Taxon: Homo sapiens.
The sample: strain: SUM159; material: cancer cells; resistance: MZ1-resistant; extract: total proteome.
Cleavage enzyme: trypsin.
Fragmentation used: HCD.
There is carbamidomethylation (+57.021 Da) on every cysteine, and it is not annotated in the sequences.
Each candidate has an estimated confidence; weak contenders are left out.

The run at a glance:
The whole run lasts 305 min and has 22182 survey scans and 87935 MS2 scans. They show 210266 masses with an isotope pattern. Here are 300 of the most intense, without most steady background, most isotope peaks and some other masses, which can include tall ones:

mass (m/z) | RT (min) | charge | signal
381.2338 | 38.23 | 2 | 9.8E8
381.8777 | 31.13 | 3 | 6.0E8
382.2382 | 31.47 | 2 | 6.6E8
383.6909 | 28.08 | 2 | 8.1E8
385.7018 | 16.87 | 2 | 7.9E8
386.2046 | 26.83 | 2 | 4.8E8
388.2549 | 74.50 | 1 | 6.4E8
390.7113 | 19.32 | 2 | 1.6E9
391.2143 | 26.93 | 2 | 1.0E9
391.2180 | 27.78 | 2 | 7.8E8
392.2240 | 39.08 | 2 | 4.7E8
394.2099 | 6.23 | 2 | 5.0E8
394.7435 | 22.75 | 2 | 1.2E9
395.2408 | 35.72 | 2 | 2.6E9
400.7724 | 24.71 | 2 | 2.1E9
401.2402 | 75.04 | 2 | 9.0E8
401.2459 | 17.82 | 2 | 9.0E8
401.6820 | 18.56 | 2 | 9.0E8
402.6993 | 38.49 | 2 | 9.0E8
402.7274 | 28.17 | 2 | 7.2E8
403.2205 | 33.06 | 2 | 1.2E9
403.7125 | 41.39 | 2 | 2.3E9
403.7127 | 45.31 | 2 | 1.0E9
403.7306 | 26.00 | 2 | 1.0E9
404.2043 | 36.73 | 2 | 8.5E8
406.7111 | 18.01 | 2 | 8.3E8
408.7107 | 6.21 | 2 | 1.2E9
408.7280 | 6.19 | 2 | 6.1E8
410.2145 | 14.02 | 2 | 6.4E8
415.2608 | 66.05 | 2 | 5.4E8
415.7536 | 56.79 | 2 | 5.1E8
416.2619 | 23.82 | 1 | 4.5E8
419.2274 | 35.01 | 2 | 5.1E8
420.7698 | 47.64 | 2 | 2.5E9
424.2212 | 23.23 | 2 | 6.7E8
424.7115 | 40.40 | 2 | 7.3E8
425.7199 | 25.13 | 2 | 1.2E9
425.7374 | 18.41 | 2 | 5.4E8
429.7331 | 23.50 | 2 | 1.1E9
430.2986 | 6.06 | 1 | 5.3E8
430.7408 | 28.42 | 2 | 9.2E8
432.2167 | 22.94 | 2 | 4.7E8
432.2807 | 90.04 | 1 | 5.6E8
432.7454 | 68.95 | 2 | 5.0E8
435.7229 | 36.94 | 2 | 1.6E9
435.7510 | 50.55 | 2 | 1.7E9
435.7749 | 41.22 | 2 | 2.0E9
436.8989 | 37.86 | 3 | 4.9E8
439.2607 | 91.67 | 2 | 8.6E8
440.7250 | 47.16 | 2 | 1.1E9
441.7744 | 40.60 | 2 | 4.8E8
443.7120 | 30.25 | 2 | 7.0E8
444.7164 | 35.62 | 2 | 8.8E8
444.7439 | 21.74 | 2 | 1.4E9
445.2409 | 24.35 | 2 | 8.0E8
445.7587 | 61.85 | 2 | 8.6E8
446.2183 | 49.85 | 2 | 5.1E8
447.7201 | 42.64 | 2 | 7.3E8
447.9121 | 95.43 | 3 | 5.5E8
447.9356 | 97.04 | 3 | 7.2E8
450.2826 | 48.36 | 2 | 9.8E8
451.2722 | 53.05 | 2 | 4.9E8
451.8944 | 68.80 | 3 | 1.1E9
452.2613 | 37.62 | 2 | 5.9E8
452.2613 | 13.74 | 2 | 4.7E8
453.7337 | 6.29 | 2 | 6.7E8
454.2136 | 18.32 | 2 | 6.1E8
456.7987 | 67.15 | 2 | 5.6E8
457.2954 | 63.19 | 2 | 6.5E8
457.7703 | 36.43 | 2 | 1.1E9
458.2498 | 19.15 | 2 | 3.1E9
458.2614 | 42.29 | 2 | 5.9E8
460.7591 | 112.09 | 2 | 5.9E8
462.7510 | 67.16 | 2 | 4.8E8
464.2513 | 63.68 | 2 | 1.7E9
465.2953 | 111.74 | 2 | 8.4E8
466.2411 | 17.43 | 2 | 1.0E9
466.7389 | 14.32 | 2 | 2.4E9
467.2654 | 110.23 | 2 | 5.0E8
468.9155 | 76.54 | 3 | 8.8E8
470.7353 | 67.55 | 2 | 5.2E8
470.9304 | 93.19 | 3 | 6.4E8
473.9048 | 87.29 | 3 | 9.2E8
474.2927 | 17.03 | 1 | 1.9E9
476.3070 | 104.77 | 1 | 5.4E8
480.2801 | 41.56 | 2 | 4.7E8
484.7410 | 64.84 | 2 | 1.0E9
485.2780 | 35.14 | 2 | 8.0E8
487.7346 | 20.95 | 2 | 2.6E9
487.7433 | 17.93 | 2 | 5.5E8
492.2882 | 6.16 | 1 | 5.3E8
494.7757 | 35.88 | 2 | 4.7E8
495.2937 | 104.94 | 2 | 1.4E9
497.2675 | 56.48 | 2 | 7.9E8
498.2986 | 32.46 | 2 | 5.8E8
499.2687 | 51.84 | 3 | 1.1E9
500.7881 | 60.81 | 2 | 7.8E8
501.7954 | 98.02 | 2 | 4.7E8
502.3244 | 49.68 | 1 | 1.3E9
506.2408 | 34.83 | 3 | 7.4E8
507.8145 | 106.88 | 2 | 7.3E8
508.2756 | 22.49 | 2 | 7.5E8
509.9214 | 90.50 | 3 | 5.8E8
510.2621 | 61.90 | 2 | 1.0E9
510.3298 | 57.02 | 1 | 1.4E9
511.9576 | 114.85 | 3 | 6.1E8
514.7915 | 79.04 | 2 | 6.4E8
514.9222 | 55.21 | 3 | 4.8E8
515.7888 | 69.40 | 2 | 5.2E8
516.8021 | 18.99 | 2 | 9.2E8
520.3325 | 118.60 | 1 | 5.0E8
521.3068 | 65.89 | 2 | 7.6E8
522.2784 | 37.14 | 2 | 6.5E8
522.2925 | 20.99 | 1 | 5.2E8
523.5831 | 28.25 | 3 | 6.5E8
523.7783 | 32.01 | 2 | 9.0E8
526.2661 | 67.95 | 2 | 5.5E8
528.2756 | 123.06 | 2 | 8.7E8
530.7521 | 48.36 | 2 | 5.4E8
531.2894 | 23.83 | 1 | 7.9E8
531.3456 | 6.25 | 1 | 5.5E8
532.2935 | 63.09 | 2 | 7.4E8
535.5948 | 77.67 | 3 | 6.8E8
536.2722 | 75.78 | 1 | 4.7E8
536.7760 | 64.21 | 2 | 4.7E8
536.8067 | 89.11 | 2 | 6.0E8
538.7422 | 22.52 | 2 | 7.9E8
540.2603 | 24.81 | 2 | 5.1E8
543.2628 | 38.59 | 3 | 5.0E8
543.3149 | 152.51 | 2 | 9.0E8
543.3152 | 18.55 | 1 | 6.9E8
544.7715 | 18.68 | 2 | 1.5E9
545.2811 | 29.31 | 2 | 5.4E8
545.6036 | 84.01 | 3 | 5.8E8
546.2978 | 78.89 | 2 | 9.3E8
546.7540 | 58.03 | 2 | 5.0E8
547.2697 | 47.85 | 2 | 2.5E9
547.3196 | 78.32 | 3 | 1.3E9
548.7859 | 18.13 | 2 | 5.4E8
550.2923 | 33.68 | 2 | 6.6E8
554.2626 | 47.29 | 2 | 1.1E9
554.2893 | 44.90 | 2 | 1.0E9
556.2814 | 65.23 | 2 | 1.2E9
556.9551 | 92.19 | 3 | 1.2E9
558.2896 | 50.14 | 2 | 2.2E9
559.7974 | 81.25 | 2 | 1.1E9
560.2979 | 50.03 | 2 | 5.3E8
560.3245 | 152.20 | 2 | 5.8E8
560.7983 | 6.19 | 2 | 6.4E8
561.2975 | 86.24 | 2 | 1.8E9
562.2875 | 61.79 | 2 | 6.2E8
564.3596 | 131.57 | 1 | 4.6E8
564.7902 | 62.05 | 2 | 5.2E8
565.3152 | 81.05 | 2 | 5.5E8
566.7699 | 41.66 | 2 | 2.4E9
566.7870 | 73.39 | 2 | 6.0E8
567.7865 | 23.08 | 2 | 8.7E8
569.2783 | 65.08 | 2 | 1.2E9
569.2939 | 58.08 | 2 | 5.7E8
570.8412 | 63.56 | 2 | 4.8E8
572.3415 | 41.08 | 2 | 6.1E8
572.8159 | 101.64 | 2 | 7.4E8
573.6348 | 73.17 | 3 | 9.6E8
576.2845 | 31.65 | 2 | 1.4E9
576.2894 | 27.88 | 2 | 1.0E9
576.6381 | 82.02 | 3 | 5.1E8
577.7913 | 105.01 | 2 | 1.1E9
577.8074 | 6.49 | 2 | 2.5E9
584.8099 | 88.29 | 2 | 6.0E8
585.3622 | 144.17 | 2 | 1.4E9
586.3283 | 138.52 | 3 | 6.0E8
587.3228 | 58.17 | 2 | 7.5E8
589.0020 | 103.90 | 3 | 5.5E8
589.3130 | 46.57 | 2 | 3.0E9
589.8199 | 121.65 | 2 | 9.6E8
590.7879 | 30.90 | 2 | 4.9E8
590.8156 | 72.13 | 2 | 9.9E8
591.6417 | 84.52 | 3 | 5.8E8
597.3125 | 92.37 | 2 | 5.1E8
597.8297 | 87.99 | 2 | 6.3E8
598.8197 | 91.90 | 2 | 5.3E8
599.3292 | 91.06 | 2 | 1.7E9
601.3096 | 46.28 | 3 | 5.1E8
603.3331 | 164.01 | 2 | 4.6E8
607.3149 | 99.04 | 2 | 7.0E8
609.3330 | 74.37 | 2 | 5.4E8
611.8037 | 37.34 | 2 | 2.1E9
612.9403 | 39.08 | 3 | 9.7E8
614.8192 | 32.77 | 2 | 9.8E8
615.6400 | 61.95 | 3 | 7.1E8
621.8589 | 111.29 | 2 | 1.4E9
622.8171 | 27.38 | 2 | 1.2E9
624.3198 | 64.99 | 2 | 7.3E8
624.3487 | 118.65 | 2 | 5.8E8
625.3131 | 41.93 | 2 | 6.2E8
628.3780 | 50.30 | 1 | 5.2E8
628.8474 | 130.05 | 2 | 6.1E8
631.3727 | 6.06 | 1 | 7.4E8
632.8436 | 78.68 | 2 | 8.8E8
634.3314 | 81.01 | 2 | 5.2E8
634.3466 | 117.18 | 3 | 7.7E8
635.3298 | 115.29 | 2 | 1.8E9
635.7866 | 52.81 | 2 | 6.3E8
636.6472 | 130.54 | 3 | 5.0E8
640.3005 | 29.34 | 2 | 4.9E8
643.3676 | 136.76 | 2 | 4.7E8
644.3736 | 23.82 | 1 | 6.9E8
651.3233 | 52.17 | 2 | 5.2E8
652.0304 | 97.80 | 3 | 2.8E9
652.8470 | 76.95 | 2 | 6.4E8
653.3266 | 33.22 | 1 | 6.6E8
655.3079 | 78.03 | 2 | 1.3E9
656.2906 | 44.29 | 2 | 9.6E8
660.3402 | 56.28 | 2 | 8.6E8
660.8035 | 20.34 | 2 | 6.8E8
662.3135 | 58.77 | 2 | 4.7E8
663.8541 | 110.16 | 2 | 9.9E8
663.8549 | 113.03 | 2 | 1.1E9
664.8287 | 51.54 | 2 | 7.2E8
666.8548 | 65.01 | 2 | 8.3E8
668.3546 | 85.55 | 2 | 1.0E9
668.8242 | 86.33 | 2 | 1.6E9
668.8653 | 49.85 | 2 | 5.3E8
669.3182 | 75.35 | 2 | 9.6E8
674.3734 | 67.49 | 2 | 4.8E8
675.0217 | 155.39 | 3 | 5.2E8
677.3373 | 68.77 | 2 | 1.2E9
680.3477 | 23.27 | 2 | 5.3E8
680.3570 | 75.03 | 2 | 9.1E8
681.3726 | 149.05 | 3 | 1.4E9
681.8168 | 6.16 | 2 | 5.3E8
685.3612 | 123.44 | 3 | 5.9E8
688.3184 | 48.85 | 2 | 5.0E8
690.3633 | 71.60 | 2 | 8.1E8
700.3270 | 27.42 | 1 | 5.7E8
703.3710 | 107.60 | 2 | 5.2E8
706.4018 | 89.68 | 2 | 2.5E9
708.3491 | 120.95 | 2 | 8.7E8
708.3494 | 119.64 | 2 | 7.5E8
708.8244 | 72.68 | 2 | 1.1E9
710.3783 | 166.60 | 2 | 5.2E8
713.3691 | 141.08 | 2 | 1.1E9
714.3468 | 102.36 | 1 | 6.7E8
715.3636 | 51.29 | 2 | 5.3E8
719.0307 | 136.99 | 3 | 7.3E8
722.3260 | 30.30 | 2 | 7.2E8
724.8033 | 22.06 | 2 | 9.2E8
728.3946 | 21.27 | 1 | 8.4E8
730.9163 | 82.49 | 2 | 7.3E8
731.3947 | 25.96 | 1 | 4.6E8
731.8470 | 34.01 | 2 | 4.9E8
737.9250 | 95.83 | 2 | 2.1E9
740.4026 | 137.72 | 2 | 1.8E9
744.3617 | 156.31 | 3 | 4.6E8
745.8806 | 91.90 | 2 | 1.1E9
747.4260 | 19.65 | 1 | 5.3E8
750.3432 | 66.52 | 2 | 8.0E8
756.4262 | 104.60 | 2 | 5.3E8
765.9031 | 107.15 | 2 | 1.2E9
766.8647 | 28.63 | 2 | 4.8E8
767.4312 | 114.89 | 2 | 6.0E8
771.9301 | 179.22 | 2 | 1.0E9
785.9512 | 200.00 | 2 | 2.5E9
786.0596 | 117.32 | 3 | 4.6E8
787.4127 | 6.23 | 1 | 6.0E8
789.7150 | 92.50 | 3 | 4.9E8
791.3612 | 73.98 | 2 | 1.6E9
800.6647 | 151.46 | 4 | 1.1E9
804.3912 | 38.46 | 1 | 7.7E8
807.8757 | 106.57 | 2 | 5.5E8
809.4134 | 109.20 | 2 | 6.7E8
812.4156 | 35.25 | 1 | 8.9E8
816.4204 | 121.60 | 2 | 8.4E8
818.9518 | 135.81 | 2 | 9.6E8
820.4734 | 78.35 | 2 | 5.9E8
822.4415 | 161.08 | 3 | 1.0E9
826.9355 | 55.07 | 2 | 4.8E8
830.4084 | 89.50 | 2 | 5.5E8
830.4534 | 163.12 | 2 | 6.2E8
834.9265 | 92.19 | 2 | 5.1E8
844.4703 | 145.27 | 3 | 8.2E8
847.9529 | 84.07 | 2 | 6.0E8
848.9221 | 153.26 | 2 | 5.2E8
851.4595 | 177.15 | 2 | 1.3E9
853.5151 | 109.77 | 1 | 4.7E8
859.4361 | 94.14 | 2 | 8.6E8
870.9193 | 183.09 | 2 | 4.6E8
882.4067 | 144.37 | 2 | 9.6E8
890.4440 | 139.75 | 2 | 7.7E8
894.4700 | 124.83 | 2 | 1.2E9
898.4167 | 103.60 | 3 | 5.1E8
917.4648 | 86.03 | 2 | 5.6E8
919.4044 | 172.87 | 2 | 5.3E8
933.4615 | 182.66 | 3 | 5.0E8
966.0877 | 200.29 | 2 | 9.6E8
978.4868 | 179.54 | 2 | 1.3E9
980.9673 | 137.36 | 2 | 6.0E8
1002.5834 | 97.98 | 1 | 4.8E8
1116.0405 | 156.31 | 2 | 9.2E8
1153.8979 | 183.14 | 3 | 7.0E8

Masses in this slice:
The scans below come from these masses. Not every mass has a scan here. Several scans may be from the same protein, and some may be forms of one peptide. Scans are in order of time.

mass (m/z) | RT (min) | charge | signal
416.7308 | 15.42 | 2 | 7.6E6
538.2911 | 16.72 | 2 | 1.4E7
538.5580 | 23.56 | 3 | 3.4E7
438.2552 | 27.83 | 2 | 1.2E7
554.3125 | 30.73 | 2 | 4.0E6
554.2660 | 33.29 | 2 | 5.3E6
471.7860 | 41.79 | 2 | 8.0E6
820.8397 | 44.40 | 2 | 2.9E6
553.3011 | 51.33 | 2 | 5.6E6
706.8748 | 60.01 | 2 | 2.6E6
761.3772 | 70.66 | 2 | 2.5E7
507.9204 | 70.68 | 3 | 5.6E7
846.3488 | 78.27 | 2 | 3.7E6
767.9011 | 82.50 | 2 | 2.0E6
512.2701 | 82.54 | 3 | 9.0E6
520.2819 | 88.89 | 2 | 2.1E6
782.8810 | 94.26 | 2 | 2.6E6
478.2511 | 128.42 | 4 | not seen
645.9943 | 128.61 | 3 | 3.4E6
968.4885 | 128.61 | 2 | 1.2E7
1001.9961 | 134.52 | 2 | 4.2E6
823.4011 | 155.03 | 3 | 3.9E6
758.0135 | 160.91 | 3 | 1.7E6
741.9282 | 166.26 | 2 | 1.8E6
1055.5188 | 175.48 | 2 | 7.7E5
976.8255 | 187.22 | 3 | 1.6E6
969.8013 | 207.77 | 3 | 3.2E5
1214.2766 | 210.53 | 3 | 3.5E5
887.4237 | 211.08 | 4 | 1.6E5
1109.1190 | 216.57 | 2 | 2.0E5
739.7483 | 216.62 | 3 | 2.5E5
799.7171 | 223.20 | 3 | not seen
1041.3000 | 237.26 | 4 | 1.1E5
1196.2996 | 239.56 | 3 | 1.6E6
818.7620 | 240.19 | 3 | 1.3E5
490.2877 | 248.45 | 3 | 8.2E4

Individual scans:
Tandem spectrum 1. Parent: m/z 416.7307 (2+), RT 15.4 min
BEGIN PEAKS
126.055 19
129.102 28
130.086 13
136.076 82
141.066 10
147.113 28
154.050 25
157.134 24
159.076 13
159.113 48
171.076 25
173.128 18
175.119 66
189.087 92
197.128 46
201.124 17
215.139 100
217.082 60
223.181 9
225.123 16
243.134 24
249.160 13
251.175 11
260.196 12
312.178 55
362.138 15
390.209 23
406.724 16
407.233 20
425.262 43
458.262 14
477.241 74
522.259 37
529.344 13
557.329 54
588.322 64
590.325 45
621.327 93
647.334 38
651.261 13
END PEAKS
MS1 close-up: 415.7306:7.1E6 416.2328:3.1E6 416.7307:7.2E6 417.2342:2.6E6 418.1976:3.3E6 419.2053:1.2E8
Possible sequences:
1. ELLSSQR - fairly high
Source protein: SH3 and PX domain-containing protein 2B (SH3PXD2B, A1X283)
What each peak is:
y1 175.119
a2 215.139
b2-H2O 225.123
b2 243.134
y3 390.209
y4 477.241
y5 590.325

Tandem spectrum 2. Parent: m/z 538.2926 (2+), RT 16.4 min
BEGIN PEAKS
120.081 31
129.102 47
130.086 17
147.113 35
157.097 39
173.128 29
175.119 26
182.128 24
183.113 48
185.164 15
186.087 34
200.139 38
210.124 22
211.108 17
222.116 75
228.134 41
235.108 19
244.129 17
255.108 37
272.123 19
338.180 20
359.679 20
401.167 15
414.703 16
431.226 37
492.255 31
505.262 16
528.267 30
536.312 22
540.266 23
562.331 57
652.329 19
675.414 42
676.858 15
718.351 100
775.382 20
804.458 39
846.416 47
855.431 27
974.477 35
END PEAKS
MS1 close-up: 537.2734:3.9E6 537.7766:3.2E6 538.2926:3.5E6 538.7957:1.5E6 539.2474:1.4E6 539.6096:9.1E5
Possible sequences:
1. N[+0.9840]GVELSATRK - medium
Source protein: Neuroplastin (NPTN, Q9Y639), if the peptide is right
What each peak is:
y1-H2O 129.102
y1-NH3 130.086
y1 147.113
a3 244.129
b3 272.123
b4 401.167
y5 562.331
y6 675.414
y7 804.458

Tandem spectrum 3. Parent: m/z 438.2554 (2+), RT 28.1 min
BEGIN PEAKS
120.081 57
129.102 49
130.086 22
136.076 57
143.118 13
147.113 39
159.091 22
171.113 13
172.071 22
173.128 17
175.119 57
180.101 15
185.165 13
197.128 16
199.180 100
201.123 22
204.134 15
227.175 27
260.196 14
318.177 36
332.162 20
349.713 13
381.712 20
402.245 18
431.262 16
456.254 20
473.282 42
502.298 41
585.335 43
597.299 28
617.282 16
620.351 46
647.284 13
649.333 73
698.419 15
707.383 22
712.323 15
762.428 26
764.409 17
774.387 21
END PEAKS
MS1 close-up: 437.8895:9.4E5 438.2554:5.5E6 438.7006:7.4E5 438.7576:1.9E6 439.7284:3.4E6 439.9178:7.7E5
Possible sequences:
1. ILM[+15.9949]AINGK - high
Source protein: Membrane-associated progesterone receptor component 1 (PGRMC1, O00264)
What each peak is:
y1-H2O 129.102
y1-NH3 130.086
y1 147.113
a2 199.180
y2 204.134
b2 227.175
y3 318.177
int(LM[+15.9949]A) 332.162
y7-CH4SO^2+ 349.713
y7^2+ 381.712
y4 431.262
y5 502.298
y6-CH4SO 585.335
y6 649.333
y7-CH4SO 698.419

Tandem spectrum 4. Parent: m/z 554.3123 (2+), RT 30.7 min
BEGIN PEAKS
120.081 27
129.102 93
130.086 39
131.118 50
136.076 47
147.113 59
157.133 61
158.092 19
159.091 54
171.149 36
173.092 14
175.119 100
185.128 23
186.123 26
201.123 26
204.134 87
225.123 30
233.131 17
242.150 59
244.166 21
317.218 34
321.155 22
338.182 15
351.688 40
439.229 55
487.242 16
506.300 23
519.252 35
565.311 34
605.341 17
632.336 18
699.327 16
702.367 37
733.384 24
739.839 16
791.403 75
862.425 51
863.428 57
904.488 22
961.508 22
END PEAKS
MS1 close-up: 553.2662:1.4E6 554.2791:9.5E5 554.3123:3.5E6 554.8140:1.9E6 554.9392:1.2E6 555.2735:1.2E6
Possible sequences:
1. RYTAIGELGK - fairly high
Source protein: Pseudouridylate synthase TRUB1 (TRUB1, Q8WWH5)
What each peak is:
y1-H2O 129.102
y1-NH3 130.086
Y immonium 136.076
y1 147.113
y2-H2O 186.123
y2 204.134
int(AIG) 242.150
y3 317.218
b5 605.341
b7 791.403
b8 904.488
b9 961.508

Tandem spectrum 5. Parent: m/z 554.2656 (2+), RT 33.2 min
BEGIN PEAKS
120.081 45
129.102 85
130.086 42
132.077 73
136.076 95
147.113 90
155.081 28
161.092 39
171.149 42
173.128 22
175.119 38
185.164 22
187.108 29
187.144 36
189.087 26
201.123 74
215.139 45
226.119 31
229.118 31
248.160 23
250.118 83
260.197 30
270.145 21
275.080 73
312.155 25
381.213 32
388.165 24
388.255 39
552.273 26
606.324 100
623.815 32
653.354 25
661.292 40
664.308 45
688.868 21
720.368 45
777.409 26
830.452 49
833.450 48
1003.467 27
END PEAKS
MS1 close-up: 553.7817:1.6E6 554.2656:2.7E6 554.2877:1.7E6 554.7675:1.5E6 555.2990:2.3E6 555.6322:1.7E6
Possible sequences:
1. NCLNPQFSK - high
Source protein: Copine-3 (CPNE3, O75131)
What each peak is:
F immonium 120.081
y1-H2O 129.102
y1-NH3 130.086
y1 147.113
b2 275.080
y3 381.213
b3 388.165
y5 606.324
y6 720.368
y7 833.450

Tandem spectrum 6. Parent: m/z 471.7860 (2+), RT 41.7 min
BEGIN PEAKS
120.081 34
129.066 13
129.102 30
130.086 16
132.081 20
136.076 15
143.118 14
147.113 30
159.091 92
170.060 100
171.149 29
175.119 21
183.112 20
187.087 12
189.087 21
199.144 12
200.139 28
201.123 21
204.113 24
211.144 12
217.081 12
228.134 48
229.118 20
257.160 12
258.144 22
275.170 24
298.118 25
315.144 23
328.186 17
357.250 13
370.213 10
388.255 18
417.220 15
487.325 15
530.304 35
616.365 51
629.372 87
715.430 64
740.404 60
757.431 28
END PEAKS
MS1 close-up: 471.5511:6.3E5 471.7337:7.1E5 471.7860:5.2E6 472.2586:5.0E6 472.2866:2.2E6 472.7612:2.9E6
Possible sequences:
1. GAVVEVIQK - high
Source protein: SH3 and PX domain-containing protein 2B (SH3PXD2B, A1X283)
What each peak is:
b2 129.066
y1-H2O 129.102
y1-NH3 130.086
y1 147.113
a3 200.139
b3 228.134
y2-H2O 257.160
y2-NH3 258.144
y2 275.170
int(VVE) 328.186
y3 388.255
y4 487.325
y5 616.365
y6 715.430

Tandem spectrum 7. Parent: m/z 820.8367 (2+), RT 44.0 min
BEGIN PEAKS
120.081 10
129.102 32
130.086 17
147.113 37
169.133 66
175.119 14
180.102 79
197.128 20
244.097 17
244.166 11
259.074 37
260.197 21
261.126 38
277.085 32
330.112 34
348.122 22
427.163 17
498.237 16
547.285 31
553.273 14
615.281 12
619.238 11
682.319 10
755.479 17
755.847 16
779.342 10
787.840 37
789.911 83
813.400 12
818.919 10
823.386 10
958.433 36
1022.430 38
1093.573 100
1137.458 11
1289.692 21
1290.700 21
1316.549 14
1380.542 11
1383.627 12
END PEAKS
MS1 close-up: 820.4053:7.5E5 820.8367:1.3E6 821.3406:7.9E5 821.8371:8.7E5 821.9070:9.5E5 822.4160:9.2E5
Possible sequences:
1. LM[+15.9949]NEDPMYSM[+31.9898]YAK - very low
2. LM[+15.9949]NEDPM[+31.9898]YSMYAK - very low
Localization is not certain.
Source protein: Signal transducing adapter molecule 1 (STAM, Q92783), if the peptide is right
What each peak is, assuming the first:
y1-H2O 129.102
y1-NH3 130.086
y1 147.113
b2-CH4SO 197.128
b2 261.126
b5 619.238
y8 1022.430
y9 1137.458
y11 1380.542

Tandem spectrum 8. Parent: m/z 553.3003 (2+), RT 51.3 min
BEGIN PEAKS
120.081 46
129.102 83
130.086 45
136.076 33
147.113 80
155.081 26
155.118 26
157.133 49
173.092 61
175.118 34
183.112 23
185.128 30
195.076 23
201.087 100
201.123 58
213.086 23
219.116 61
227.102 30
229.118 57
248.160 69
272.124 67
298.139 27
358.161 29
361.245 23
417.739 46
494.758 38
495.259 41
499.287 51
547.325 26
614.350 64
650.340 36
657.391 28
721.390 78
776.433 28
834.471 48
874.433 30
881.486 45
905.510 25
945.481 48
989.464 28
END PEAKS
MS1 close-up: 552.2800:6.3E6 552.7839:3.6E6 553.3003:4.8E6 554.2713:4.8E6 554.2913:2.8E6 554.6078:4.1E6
Possible sequences:
1. AEAISLQM[+15.9949]VK - fairly high
Source protein: TBC1 domain family member 15 (TBC1D15, Q8TC07)
What each peak is:
y1-H2O 129.102
y1-NH3 130.086
y1 147.113
a2 173.092
b2 201.087
b3 272.124
y7^2+ 417.739
y6-CH4SO 657.391
y6 721.390
y7 834.471
y8 905.510

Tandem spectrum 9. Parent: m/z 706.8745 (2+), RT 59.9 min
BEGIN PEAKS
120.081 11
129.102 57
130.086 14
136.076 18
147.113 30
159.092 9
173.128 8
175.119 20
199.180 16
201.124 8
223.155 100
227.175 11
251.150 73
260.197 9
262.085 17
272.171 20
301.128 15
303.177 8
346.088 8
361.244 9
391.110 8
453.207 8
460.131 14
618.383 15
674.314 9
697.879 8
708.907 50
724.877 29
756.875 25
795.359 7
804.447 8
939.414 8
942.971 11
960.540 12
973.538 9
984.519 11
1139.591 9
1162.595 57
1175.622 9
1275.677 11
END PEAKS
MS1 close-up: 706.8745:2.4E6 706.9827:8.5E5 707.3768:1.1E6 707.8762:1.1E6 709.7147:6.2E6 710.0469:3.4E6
Possible sequences:
1. HISDGVADSGLTLK - high
Source protein: Mitochondrial Rho GTPase 1 (RHOT1, Q8IXI2)
What each peak is:
y1-H2O 129.102
y1-NH3 130.086
y1 147.113
int(IS-CO) 173.128
int(IS) 201.124
a2 223.155
b2 251.150
y2 260.197
y3 361.244
b4 453.207
y6 618.383
b8 795.359
y8 804.447
b10 939.414
y10 960.540
y12 1162.595
y13 1275.677

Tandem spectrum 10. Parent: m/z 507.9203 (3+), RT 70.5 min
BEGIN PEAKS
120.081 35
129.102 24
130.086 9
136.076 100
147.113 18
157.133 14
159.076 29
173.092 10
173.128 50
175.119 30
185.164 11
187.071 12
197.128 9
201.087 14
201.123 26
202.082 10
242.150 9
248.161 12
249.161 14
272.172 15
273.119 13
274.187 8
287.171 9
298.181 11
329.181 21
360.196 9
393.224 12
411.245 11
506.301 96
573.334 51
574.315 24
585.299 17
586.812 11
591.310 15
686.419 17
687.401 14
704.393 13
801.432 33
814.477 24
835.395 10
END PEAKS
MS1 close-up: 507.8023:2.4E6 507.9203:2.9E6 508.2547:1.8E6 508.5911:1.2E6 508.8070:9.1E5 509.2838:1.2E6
Possible sequences:
1. DAYSGGAVNLYHVR - high
Source protein: Proteasome subunit beta type-5 (PSMB5, P28074)
What each peak is:
Y immonium 136.076
a2 159.076
y1 175.119
b2 187.071
int(SGG) 202.082
int(SGGA) 273.119
y2 274.187
y3 411.245
y4 574.315
y11^2+ 586.812
y5 687.401
y6 801.432

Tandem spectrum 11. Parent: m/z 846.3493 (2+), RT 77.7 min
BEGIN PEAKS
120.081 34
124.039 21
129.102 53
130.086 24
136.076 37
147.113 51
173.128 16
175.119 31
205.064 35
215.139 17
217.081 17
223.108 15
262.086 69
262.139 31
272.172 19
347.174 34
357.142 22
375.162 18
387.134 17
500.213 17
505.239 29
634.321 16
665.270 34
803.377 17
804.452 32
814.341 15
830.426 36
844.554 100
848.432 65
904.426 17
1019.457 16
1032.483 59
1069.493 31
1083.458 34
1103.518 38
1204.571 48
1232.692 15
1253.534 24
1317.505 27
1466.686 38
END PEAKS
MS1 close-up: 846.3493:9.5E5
Possible sequences:
1. GM[+15.9949]GLSM[+31.9898]GTMICGWDK - low
2. GM[+15.9949]GLSMGTM[+31.9898]ICGWDK - very low
Localization is not certain.
Source protein: Proteasome subunit beta type-5 (PSMB5, P28074)
What each peak is, assuming the first:
y1-H2O 129.102
y1-NH3 130.086
y1 147.113
b2 205.064
b3 262.086
y2 262.139
y4 505.239
y5 665.270

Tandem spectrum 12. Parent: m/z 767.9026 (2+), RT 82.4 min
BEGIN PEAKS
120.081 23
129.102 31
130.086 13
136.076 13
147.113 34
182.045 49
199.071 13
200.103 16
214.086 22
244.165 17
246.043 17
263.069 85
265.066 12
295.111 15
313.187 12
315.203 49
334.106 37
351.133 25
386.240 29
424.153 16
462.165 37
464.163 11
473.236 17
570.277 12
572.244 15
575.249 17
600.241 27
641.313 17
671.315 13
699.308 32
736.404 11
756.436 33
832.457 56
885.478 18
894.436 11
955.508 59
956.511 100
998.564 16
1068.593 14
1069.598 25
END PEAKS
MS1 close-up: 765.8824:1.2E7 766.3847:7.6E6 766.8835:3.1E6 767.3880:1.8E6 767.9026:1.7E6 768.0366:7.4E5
Possible sequences:
1. FM[+15.9949]ELLEPLNERK - high
Source protein: Spectrin beta chain, non-erythrocytic 1 (SPTBN1, Q01082)
What each peak is:
F immonium 120.081
y1-H2O 129.102
y1-NH3 130.086
y1 147.113
b2 295.111
b3 424.153
b4-CH4SO 473.236
y6 756.436
y7 885.478
y8 998.564

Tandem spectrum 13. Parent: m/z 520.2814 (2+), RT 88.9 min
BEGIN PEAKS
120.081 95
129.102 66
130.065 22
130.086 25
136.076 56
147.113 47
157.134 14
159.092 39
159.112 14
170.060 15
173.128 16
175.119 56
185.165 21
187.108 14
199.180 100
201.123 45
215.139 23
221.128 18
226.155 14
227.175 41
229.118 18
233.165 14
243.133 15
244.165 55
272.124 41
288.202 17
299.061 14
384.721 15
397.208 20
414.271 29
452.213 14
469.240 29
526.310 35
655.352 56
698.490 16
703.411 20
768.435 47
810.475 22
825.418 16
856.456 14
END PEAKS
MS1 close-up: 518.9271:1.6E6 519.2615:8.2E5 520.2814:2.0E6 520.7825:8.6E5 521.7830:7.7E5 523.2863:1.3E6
Possible sequences:
1. [+43.0058]-DILETHLR - medium
Source protein: DNA-dependent protein kinase catalytic subunit (PRKDC, P78527), if the peptide is right
What each peak is:
y1 175.119
b2 272.124
y2 288.202
y6^2+ 384.721
y4 526.310
y5 655.352
y6 768.435

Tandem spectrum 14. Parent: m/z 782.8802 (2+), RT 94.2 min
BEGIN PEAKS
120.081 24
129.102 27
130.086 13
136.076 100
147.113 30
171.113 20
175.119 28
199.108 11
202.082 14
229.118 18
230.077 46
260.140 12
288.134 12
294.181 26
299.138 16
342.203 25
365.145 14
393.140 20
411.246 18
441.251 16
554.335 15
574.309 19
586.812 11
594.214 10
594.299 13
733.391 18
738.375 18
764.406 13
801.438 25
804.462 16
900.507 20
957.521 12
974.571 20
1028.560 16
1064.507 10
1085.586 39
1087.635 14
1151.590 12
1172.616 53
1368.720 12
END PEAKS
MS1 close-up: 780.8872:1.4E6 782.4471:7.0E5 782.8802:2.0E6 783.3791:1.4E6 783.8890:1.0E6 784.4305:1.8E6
Compared with scan 10, this peptide measures about 43.01 Da heavier. Recurring here: that scan's y1, y3, y4, y6 and y11^2+. Moved by the same mass: scan 10's b2 to 230.077.
Possible sequences:
1. [+43.0058]-DAYSGGAVNLYHVR - fairly high
Source protein: Proteasome subunit beta type-5 (PSMB5, P28074)
What each peak is:
Y immonium 136.076
int(AV) 171.113
y1 175.119
a2 202.082
b2 230.077
a3 365.145
b3 393.140
y3 411.246
y4 574.309
y11^2+ 586.812
b6 594.214
y6 801.438
y7 900.507
y9 1028.560
y10 1085.586
y11 1172.616

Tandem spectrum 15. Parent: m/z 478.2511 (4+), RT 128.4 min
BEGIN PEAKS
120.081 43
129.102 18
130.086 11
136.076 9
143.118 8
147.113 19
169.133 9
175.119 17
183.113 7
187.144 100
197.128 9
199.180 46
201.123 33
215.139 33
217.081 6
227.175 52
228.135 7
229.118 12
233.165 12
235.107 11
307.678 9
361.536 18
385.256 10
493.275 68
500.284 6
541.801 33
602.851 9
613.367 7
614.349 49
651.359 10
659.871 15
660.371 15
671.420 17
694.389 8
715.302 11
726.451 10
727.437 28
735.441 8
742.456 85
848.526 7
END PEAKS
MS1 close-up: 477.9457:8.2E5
Possible sequences:
1. DFIHDSLPPVLTDRER - fairly high
Source protein: Ribosomal oxygenase 1 (RIOX1, Q9H6W3)
What each peak is:
F immonium 120.081
y1 175.119
a2 235.107
y9^3+ 361.536
y8^2+ 493.275
y9^2+ 541.801
b6 715.302

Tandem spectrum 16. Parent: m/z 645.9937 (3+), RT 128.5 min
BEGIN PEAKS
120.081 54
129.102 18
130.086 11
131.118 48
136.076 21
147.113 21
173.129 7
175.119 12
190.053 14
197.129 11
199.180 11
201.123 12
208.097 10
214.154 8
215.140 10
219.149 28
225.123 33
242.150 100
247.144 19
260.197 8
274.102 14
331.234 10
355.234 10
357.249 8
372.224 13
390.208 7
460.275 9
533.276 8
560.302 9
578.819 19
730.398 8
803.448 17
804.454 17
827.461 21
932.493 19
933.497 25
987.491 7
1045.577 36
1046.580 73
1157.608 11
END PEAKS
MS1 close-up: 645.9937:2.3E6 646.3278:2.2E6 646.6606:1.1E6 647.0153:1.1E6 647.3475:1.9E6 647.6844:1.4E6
Possible sequences:
1. FVLSGANIM[+15.9949]CPGLTSPGAK - fairly high
Source protein: Malignant T-cell-amplified sequence 1 (MCTS1, Q9ULC4) (or a close relative)
What each peak is:
F immonium 120.081
y1-H2O 129.102
y1-NH3 130.086
y1 147.113
y2-NH3 201.123
a2 219.149
b2 247.144
y4 372.224
y6 560.302
y9 827.461
y10 987.491

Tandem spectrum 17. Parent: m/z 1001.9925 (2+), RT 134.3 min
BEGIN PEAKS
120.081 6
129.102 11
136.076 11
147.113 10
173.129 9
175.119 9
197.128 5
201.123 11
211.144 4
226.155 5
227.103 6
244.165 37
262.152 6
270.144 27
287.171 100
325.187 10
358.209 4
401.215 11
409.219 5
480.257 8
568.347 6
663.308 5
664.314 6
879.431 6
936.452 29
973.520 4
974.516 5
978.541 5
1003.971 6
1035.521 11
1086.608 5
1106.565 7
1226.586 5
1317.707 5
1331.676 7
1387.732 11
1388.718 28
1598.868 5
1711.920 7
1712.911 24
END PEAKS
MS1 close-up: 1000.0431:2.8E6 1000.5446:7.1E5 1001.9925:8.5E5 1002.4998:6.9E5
Possible sequences:
1. SLLDGEGPQAVGGQDVAFSR - high
Source protein: SH3 and PX domain-containing protein 2B (SH3PXD2B, A1X283)
What each peak is:
F immonium 120.081
a2 173.129
y1 175.119
b2 201.123
y2 262.152
y3 409.219
y4 480.257
y8 879.431
y9 936.452
y10 1035.521
y11 1106.565
y13 1331.676

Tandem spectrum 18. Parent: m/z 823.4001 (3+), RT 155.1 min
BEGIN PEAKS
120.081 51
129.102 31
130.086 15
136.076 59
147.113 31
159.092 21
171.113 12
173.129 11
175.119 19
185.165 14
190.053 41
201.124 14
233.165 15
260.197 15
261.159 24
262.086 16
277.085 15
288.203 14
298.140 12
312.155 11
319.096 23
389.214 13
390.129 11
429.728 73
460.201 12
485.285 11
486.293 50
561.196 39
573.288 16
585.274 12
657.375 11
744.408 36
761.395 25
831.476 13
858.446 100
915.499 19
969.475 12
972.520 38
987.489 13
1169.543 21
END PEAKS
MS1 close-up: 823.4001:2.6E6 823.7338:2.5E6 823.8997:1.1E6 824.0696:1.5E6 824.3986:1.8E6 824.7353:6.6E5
Possible sequences:
1. LGSSDILNYSGNLM[+15.9949]EPPFQNQK - fairly high
Source protein: Thioredoxin domain-containing protein 9 (TXNDC9, O14530)
What each peak is:
F immonium 120.081
y1-H2O 129.102
y1-NH3 130.086
Y immonium 136.076
y1 147.113
b2 171.113
int(M[+15.9949]E) 277.085
y3 389.214
y7^2+ 429.728
b5 460.201
b6 573.288
y6 761.395
y7 858.446
y8-H2O 969.475
y8 987.489
y21-NH3^2+ 1169.543

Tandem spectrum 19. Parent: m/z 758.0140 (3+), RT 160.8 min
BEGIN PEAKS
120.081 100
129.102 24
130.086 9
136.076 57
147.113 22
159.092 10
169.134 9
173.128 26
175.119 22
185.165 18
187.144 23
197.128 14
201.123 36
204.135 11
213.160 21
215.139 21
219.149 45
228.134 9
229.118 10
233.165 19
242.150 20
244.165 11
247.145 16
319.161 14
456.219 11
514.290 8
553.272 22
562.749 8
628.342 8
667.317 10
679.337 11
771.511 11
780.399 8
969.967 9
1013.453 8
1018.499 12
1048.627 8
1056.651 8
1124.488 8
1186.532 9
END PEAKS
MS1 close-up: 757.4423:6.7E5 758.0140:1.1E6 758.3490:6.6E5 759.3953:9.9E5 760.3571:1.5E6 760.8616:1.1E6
Possible sequences:
1. VFSDVM[+15.9949]EDLYNYINPHN[+0.9840]GK - fairly high
Source protein: Ribonucleoside-diphosphate reductase large subunit (RRM1, P23921)
What each peak is:
F immonium 120.081
y1-H2O 129.102
y1-NH3 130.086
Y immonium 136.076
y1 147.113
int(DL-CO) 201.123
y2 204.135
a2 219.149
int(IN) 228.134
int(DL) 229.118
b2 247.145
y3 319.161
y4 456.219
y5 553.272
y6 667.317
y7 780.399
y17^2+ 1013.453

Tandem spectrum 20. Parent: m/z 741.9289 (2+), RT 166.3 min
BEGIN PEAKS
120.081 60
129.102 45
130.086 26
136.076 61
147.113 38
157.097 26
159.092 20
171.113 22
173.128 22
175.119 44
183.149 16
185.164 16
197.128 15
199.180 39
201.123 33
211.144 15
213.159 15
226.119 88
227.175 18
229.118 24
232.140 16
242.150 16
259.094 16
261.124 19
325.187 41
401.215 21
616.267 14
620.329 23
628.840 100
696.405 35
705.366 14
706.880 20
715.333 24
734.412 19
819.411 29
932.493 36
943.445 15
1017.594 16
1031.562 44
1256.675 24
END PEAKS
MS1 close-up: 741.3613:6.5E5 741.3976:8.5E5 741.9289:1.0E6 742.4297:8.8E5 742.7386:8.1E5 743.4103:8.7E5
Possible sequences:
1. LLPQVLNSWSIGR - high
Source protein: Proline-, glutamic acid- and leucine-rich protein 1 (PELP1, Q8IZL8)
What each peak is:
W immonium 159.092
y1 175.119
a2 199.180
b2 227.175
y2 232.140
int(PQV) 325.187
y11-NH3^2+ 620.329
y11^2+ 628.840
y6 705.366
y7 819.411
y8 932.493
y9 1031.562
y11 1256.675

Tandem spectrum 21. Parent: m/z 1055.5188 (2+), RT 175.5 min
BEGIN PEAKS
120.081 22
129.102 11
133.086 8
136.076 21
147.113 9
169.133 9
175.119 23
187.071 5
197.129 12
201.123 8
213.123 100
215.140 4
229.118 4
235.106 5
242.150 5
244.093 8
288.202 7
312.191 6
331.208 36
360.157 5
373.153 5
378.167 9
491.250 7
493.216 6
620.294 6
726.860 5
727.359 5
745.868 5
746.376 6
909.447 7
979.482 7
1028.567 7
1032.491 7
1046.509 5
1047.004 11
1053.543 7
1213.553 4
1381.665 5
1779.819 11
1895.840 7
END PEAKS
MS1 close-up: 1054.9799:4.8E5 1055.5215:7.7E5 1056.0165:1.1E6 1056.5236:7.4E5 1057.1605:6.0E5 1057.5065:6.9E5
Possible sequences:
1. [+42.0106]-ATYLEFIQQNEERDGVR - fairly high
Source protein: Protein transport protein Sec23B (SEC23B, Q15437)
What each peak is:
F immonium 120.081
Y immonium 136.076
y1 175.119
y3 331.208
b3-H2O 360.157
b3 378.167
b4 491.250
b5 620.294
y12^2+ 745.868
y12^2+ 13C 746.376
precursor-H2O^2+ 1046.509
precursor-NH3^2+ 1047.004
y10-NH3 1213.553
b14 1779.819

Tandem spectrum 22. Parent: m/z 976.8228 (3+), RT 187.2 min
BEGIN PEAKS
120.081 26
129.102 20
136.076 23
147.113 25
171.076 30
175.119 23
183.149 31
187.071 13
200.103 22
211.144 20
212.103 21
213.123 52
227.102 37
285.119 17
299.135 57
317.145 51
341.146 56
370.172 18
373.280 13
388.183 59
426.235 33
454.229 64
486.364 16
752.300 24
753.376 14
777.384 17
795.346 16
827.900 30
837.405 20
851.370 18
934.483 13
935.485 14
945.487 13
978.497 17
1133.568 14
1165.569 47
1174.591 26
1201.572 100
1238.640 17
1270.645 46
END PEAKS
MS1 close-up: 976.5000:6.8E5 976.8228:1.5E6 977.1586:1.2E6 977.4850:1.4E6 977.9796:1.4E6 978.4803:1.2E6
Possible sequences:
1. STQAPLPEISNAHSQQM[+15.9949]DDLFDILIK at M+1 - fairly high
What each peak is:
F immonium 120.081
y1-H2O 129.102
y1 147.113
b2-H2O 171.076
b3-H2O 299.135
b3 317.145
b4-H2O 370.172
y3 373.280
b4 388.183
y4 486.364
y20-CH4SO^2+ 1133.568
y20^2+ 1165.569
y10 1238.640
y22^2+ 1270.645

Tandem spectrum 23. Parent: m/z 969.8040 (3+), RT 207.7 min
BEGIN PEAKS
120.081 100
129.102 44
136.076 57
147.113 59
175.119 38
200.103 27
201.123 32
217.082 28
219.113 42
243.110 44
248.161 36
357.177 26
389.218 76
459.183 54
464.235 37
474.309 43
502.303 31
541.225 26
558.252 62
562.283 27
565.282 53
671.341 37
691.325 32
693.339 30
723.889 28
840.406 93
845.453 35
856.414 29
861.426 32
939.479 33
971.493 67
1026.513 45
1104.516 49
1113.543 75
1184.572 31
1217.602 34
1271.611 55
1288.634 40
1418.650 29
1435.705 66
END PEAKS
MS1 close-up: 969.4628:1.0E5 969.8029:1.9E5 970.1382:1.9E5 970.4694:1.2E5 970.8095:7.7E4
Possible sequences:
1. SENQVLGQYIENLM[+15.9949]SASSVFQTTDTK at M+1 - fairly high
Source protein: Short coiled-coil protein (SCOC, Q9UIL1)
What each peak is:
F immonium 120.081
y1-H2O 129.102
Y immonium 136.076
y1 147.113
b2 217.082
int(NQ) 243.110
y2 248.161
int(IEN) 357.177
b4 459.183
y4 464.235
b5-NH3 541.225
b5 558.252
y5 565.282
b6 671.341
y6 693.339
y7 840.406
b8 856.414
y8 939.479
y9 1026.513
y10 1113.543
y11 1184.572
y12 1271.611
y23^2+ 1288.634
y13 1418.650

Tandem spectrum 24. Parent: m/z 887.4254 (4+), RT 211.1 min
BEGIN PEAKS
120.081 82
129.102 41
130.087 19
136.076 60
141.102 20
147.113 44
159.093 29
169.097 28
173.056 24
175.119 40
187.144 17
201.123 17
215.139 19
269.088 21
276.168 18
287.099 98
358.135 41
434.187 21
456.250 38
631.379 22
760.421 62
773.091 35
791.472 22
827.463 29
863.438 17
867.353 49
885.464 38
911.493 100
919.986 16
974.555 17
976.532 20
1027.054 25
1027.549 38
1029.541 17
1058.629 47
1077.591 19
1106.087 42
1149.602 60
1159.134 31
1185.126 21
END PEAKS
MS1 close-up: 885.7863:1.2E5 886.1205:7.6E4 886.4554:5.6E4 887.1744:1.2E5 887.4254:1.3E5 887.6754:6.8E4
Possible sequences:
1. EKVADEDDVDNEEAALLHEEATM[+15.9949]TIEELLTR at M+2 - low
Source protein: Protein phosphatase 1G (PPM1G, O15355), if the peptide is right
What each peak is:
y1 175.119
y2 276.168
y5 631.379
y6 760.421
y8 974.555

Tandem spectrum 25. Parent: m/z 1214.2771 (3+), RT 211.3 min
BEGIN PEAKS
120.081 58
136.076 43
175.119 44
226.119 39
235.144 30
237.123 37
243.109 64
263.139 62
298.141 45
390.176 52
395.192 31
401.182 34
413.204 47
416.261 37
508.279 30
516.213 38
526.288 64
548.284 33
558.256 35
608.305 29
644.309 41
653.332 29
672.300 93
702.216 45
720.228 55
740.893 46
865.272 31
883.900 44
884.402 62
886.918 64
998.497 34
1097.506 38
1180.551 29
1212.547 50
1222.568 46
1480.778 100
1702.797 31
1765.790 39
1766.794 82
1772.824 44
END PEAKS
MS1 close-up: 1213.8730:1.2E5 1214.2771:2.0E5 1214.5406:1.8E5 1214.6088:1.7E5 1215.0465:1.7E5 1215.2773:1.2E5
Possible sequences:
1. NQFPPAYGGISEVNQPAELM[+15.9949]PQFSTIEYVIQR at M+1 - low
2. NQFPPAYGGISEVN[+0.9840]QPAELM[+15.9949]PQFSTIEYVIQR - very low
Either deamidation, or the instrument picked a heavier isotope.
Source protein: Protein transport protein Sec23B (SEC23B, Q15437), if the peptide is right
What each peak is, assuming the first:
F immonium 120.081
Y immonium 136.076
y1 175.119
b2 243.109
int(PAE) 298.141
b3 390.176
y3 416.261
int(PAELM[+15.9949]) 558.256
y12^2+ 740.893
y12 1480.778

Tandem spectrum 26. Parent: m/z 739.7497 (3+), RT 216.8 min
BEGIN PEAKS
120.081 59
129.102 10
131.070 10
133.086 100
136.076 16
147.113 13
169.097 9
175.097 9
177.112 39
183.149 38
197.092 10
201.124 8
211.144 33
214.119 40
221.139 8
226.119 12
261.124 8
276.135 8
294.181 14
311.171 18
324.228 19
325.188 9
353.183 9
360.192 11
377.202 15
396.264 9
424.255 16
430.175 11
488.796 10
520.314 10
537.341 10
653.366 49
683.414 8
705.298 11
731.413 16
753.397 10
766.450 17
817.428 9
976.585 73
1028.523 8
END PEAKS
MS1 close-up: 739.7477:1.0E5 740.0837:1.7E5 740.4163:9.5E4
Possible sequences:
1. VNPILGPQM[+15.9949]FQPILPYVFK - fairly high
Source protein: Importin-11 (IPO11, Q9UI26)
What each peak is:
F immonium 120.081
y1-H2O 129.102
Y immonium 136.076
y1 147.113
int(PI-CO) 183.149
b2-NH3 197.092
int(PI) 211.144
b2 214.119
int(PQ) 226.119
int(PY) 261.124
int(FQ) 276.135
y2 294.181
b3 311.171
int(PIL) 324.228
int(NPI) 325.188
int(PYV) 360.192
a4 396.264
b4 424.255
int(GPQM[+15.9949]) 430.175
y8^2+ 488.796
b5-NH3 520.314
b5 537.341
y5 653.366
int(PILPYV) 683.414
y6 766.450
y8 976.585

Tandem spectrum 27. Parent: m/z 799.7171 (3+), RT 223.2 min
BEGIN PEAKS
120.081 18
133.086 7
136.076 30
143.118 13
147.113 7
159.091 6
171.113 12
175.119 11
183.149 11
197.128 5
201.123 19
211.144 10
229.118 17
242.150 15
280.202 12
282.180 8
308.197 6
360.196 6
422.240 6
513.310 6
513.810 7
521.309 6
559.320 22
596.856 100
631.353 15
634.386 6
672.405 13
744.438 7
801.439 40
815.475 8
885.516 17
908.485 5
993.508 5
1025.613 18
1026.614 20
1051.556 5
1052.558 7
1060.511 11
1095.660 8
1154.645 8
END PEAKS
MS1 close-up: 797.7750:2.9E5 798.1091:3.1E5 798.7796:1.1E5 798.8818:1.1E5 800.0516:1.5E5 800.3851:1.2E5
Possible sequences:
1. GILQYDM[+15.9949]WNVTPTDLWDWK - low
Source protein: Ribonucleoside-diphosphate reductase large subunit (RRM1, P23921), if the peptide is right
What each peak is:
Y immonium 136.076
a2 143.118
y1 147.113
W immonium 159.091
b2 171.113
y8 1060.511

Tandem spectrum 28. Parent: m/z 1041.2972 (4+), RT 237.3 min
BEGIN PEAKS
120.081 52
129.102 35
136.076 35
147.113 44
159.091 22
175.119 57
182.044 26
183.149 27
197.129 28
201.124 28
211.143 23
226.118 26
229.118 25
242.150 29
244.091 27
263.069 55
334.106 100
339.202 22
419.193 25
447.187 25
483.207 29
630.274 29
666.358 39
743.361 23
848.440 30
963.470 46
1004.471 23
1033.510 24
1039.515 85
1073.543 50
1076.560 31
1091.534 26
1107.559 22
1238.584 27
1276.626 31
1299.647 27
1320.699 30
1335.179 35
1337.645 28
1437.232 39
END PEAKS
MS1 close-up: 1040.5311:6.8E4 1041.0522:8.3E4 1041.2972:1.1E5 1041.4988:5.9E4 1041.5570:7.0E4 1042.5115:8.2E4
Possible sequences:
1. QDLTQSLIM[+15.9949]IQPILYSYSFHGPPEPVLLDSSSILADR at M+2 - low
Source protein: Protein transport protein Sec23B (SEC23B, Q15437), if the peptide is right
What each peak is:
F immonium 120.081
Y immonium 136.076
y1 175.119
b2 244.091
int(IQP) 339.202
y8 848.440
y9 963.470
y10 1076.560
y26^2+ 1437.232

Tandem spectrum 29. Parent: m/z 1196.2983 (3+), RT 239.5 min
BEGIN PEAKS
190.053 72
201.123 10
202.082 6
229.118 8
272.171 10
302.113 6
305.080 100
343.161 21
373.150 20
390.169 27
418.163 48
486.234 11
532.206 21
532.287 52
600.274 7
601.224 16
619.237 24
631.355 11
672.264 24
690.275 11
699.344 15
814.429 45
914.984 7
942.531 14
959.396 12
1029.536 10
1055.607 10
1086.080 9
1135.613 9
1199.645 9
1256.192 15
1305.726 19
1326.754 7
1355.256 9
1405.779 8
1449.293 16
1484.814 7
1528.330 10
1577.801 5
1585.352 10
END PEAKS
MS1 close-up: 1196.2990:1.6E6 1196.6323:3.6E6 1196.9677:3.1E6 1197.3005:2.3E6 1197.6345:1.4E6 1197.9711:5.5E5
Possible sequences:
1. [+42.0106]-M[+15.9949]DLNSASTVVLQVLTQATSQDTAVLKPAEEQLK - fairly high
Source protein: Importin-11 (IPO11, Q9UI26)
What each peak is:
b1 190.053
int(TV) 201.123
int(NS) 202.082
int(DL) 229.118
b2 305.080
int(DLN) 343.161
a3 390.169
b3 418.163
b4 532.206
b5-H2O 601.224
b5 619.237
b6-H2O 672.264
b6 690.275
y7 814.429
y17^2+ 914.984
y8 942.531
y19^2+ 1029.536
y9 1055.607
y20^2+ 1086.080
y21^2+ 1135.613
y22^2+ 1199.645
y23^2+ 1256.192
y24^2+ 1305.726
y12 1326.754
y25^2+ 1355.256
y26^2+ 1405.779
y27^2+ 1449.293
y28^2+ 1484.814
y29^2+ 1528.330
y30^2+ 1585.352

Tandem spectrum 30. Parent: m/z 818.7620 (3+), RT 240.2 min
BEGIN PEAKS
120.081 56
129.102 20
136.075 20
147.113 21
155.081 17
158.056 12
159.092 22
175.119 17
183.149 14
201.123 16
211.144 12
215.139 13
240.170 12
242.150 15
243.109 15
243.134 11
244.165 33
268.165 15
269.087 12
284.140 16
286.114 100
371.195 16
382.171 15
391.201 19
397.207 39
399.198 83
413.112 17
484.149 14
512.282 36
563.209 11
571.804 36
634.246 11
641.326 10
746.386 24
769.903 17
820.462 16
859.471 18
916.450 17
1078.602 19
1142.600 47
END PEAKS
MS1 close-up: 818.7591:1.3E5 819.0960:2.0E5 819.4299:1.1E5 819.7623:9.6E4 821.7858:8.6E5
Possible sequences:
1. [+43.0058]-NQLIEQFPGIEPWLNQIM[+15.9949]PK - fairly high
Source protein: Malignant T-cell-amplified sequence 1 (MCTS1, Q9ULC4)
What each peak is:
F immonium 120.081
y1-H2O 129.102
y1 147.113
int(PG) 155.081
b1 158.056
W immonium 159.092
int(IE-CO) 215.139
int(QL) 242.150
int(NQ) 243.109
int(IE) 243.134
y2 244.165
int(PGI) 268.165
b2-NH3 269.087
int(PW) 284.140
b2 286.114
int(IEQ) 371.195
b3-NH3 382.171
y3 391.201
int(PGIE) 397.207
b3 399.198
b4 512.282
y9^2+ 571.804
b5 641.326
y6 746.386
y13^2+ 769.903
y7 859.471
b7 916.450
y9-CH4SO 1078.602
y9 1142.600

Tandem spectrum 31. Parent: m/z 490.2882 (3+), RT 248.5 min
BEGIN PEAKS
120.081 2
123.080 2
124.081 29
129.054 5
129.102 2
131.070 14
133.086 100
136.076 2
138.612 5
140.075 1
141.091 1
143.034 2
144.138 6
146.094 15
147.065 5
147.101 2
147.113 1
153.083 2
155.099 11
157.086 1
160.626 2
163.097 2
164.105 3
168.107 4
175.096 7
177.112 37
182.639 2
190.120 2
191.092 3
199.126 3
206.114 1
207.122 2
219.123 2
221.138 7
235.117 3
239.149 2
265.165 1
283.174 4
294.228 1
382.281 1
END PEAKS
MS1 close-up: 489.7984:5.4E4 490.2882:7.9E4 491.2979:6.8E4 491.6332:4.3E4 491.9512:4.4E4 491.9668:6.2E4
Possible sequences: none found

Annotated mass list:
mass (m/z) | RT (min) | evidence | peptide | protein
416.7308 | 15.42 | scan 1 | ELLSSQR | SH3PXD2B
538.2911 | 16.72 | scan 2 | N[+0.9840]GVELSATRK (uncertain) | NPTN, if the peptide is right
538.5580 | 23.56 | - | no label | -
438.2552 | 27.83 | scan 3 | ILM[+15.9949]AINGK | PGRMC1
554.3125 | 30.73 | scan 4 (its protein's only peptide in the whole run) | RYTAIGELGK | TRUB1 (rests on one peptide)
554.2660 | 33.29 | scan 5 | NCLNPQFSK | CPNE3
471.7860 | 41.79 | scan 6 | GAVVEVIQK | SH3PXD2B
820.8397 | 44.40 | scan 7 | LM[+15.9949]NEDPMYSM[+31.9898]YAK (only a guess) | STAM, if the peptide is right
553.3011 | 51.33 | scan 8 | AEAISLQM[+15.9949]VK | TBC1D15
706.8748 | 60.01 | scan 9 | HISDGVADSGLTLK | RHOT1
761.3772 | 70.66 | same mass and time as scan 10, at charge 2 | DAYSGGAVNLYHVR | PSMB5
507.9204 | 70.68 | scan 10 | DAYSGGAVNLYHVR | PSMB5
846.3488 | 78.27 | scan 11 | GM[+15.9949]GLSM[+31.9898]GTMICGWDK (site uncertain) | PSMB5
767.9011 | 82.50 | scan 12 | FM[+15.9949]ELLEPLNERK | SPTBN1
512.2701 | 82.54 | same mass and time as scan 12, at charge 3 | FM[+15.9949]ELLEPLNERK | SPTBN1
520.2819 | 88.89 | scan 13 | [+43.0058]-DILETHLR (uncertain) | PRKDC, if the peptide is right
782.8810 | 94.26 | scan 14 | [+43.0058]-DAYSGGAVNLYHVR | PSMB5
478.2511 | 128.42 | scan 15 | DFIHDSLPPVLTDRER | RIOX1
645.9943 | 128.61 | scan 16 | FVLSGANIM[+15.9949]CPGLTSPGAK | MCTS1 (or a close relative)
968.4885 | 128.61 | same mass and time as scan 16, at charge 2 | FVLSGANIM[+15.9949]CPGLTSPGAK | MCTS1 (or a close relative)
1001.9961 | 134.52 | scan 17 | SLLDGEGPQAVGGQDVAFSR | SH3PXD2B
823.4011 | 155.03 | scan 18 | LGSSDILNYSGNLM[+15.9949]EPPFQNQK | TXNDC9
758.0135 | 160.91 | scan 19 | VFSDVM[+15.9949]EDLYNYINPHN[+0.9840]GK | RRM1
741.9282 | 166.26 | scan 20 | LLPQVLNSWSIGR | PELP1
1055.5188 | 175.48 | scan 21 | [+42.0106]-ATYLEFIQQNEERDGVR | SEC23B
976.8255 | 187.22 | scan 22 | STQAPLPEISNAHSQQM[+15.9949]DDLFDILIK at M+1 | -
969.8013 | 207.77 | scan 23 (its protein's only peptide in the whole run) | SENQVLGQYIENLM[+15.9949]SASSVFQTTDTK at M+1 | SCOC (rests on one peptide)
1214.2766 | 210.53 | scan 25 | NQFPPAYGGISEVNQPAELM[+15.9949]PQFSTIEYVIQR at M+1 (uncertain) | SEC23B, if the peptide is right
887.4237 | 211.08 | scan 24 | EKVADEDDVDNEEAALLHEEATM[+15.9949]TIEELLTR at M+2 (uncertain) | PPM1G, if the peptide is right
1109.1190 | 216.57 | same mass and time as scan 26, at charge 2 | VNPILGPQM[+15.9949]FQPILPYVFK | IPO11
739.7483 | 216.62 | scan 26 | VNPILGPQM[+15.9949]FQPILPYVFK | IPO11
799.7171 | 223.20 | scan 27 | GILQYDM[+15.9949]WNVTPTDLWDWK (uncertain) | RRM1, if the peptide is right
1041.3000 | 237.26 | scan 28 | QDLTQSLIM[+15.9949]IQPILYSYSFHGPPEPVLLDSSSILADR at M+2 (uncertain) | SEC23B, if the peptide is right
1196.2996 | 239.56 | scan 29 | [+42.0106]-M[+15.9949]DLNSASTVVLQVLTQATSQDTAVLKPAEEQLK | IPO11
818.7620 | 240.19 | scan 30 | [+43.0058]-NQLIEQFPGIEPWLNQIM[+15.9949]PK | MCTS1
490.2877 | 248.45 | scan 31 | no label | -

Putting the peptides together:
- Scans 1, 6 and 17: 3 peptides of SH3 and PX domain-containing protein 2B (SH3PXD2B, A1X283). These scans cover residues 245-253, 315-321 and 679-698 of its 911 residues.
- Scans 10, 11 and 14: 2 peptides of Proteasome subunit beta type-5 (PSMB5, P28074). These scans cover residues 151-165 and 226-239 of its 263 residues.
- Scans 16 and 30: 2 peptides of Malignant T-cell-amplified sequence 1 (MCTS1, Q9ULC4). These scans cover residues 27-46 and 104-122 of its 181 residues. 1 of the peptides could also come from a close relative.
- Scans 26 and 29: 2 peptides of Importin-11 (IPO11, Q9UI26). These scans cover residues 1-33 and 758-776 of its 975 residues.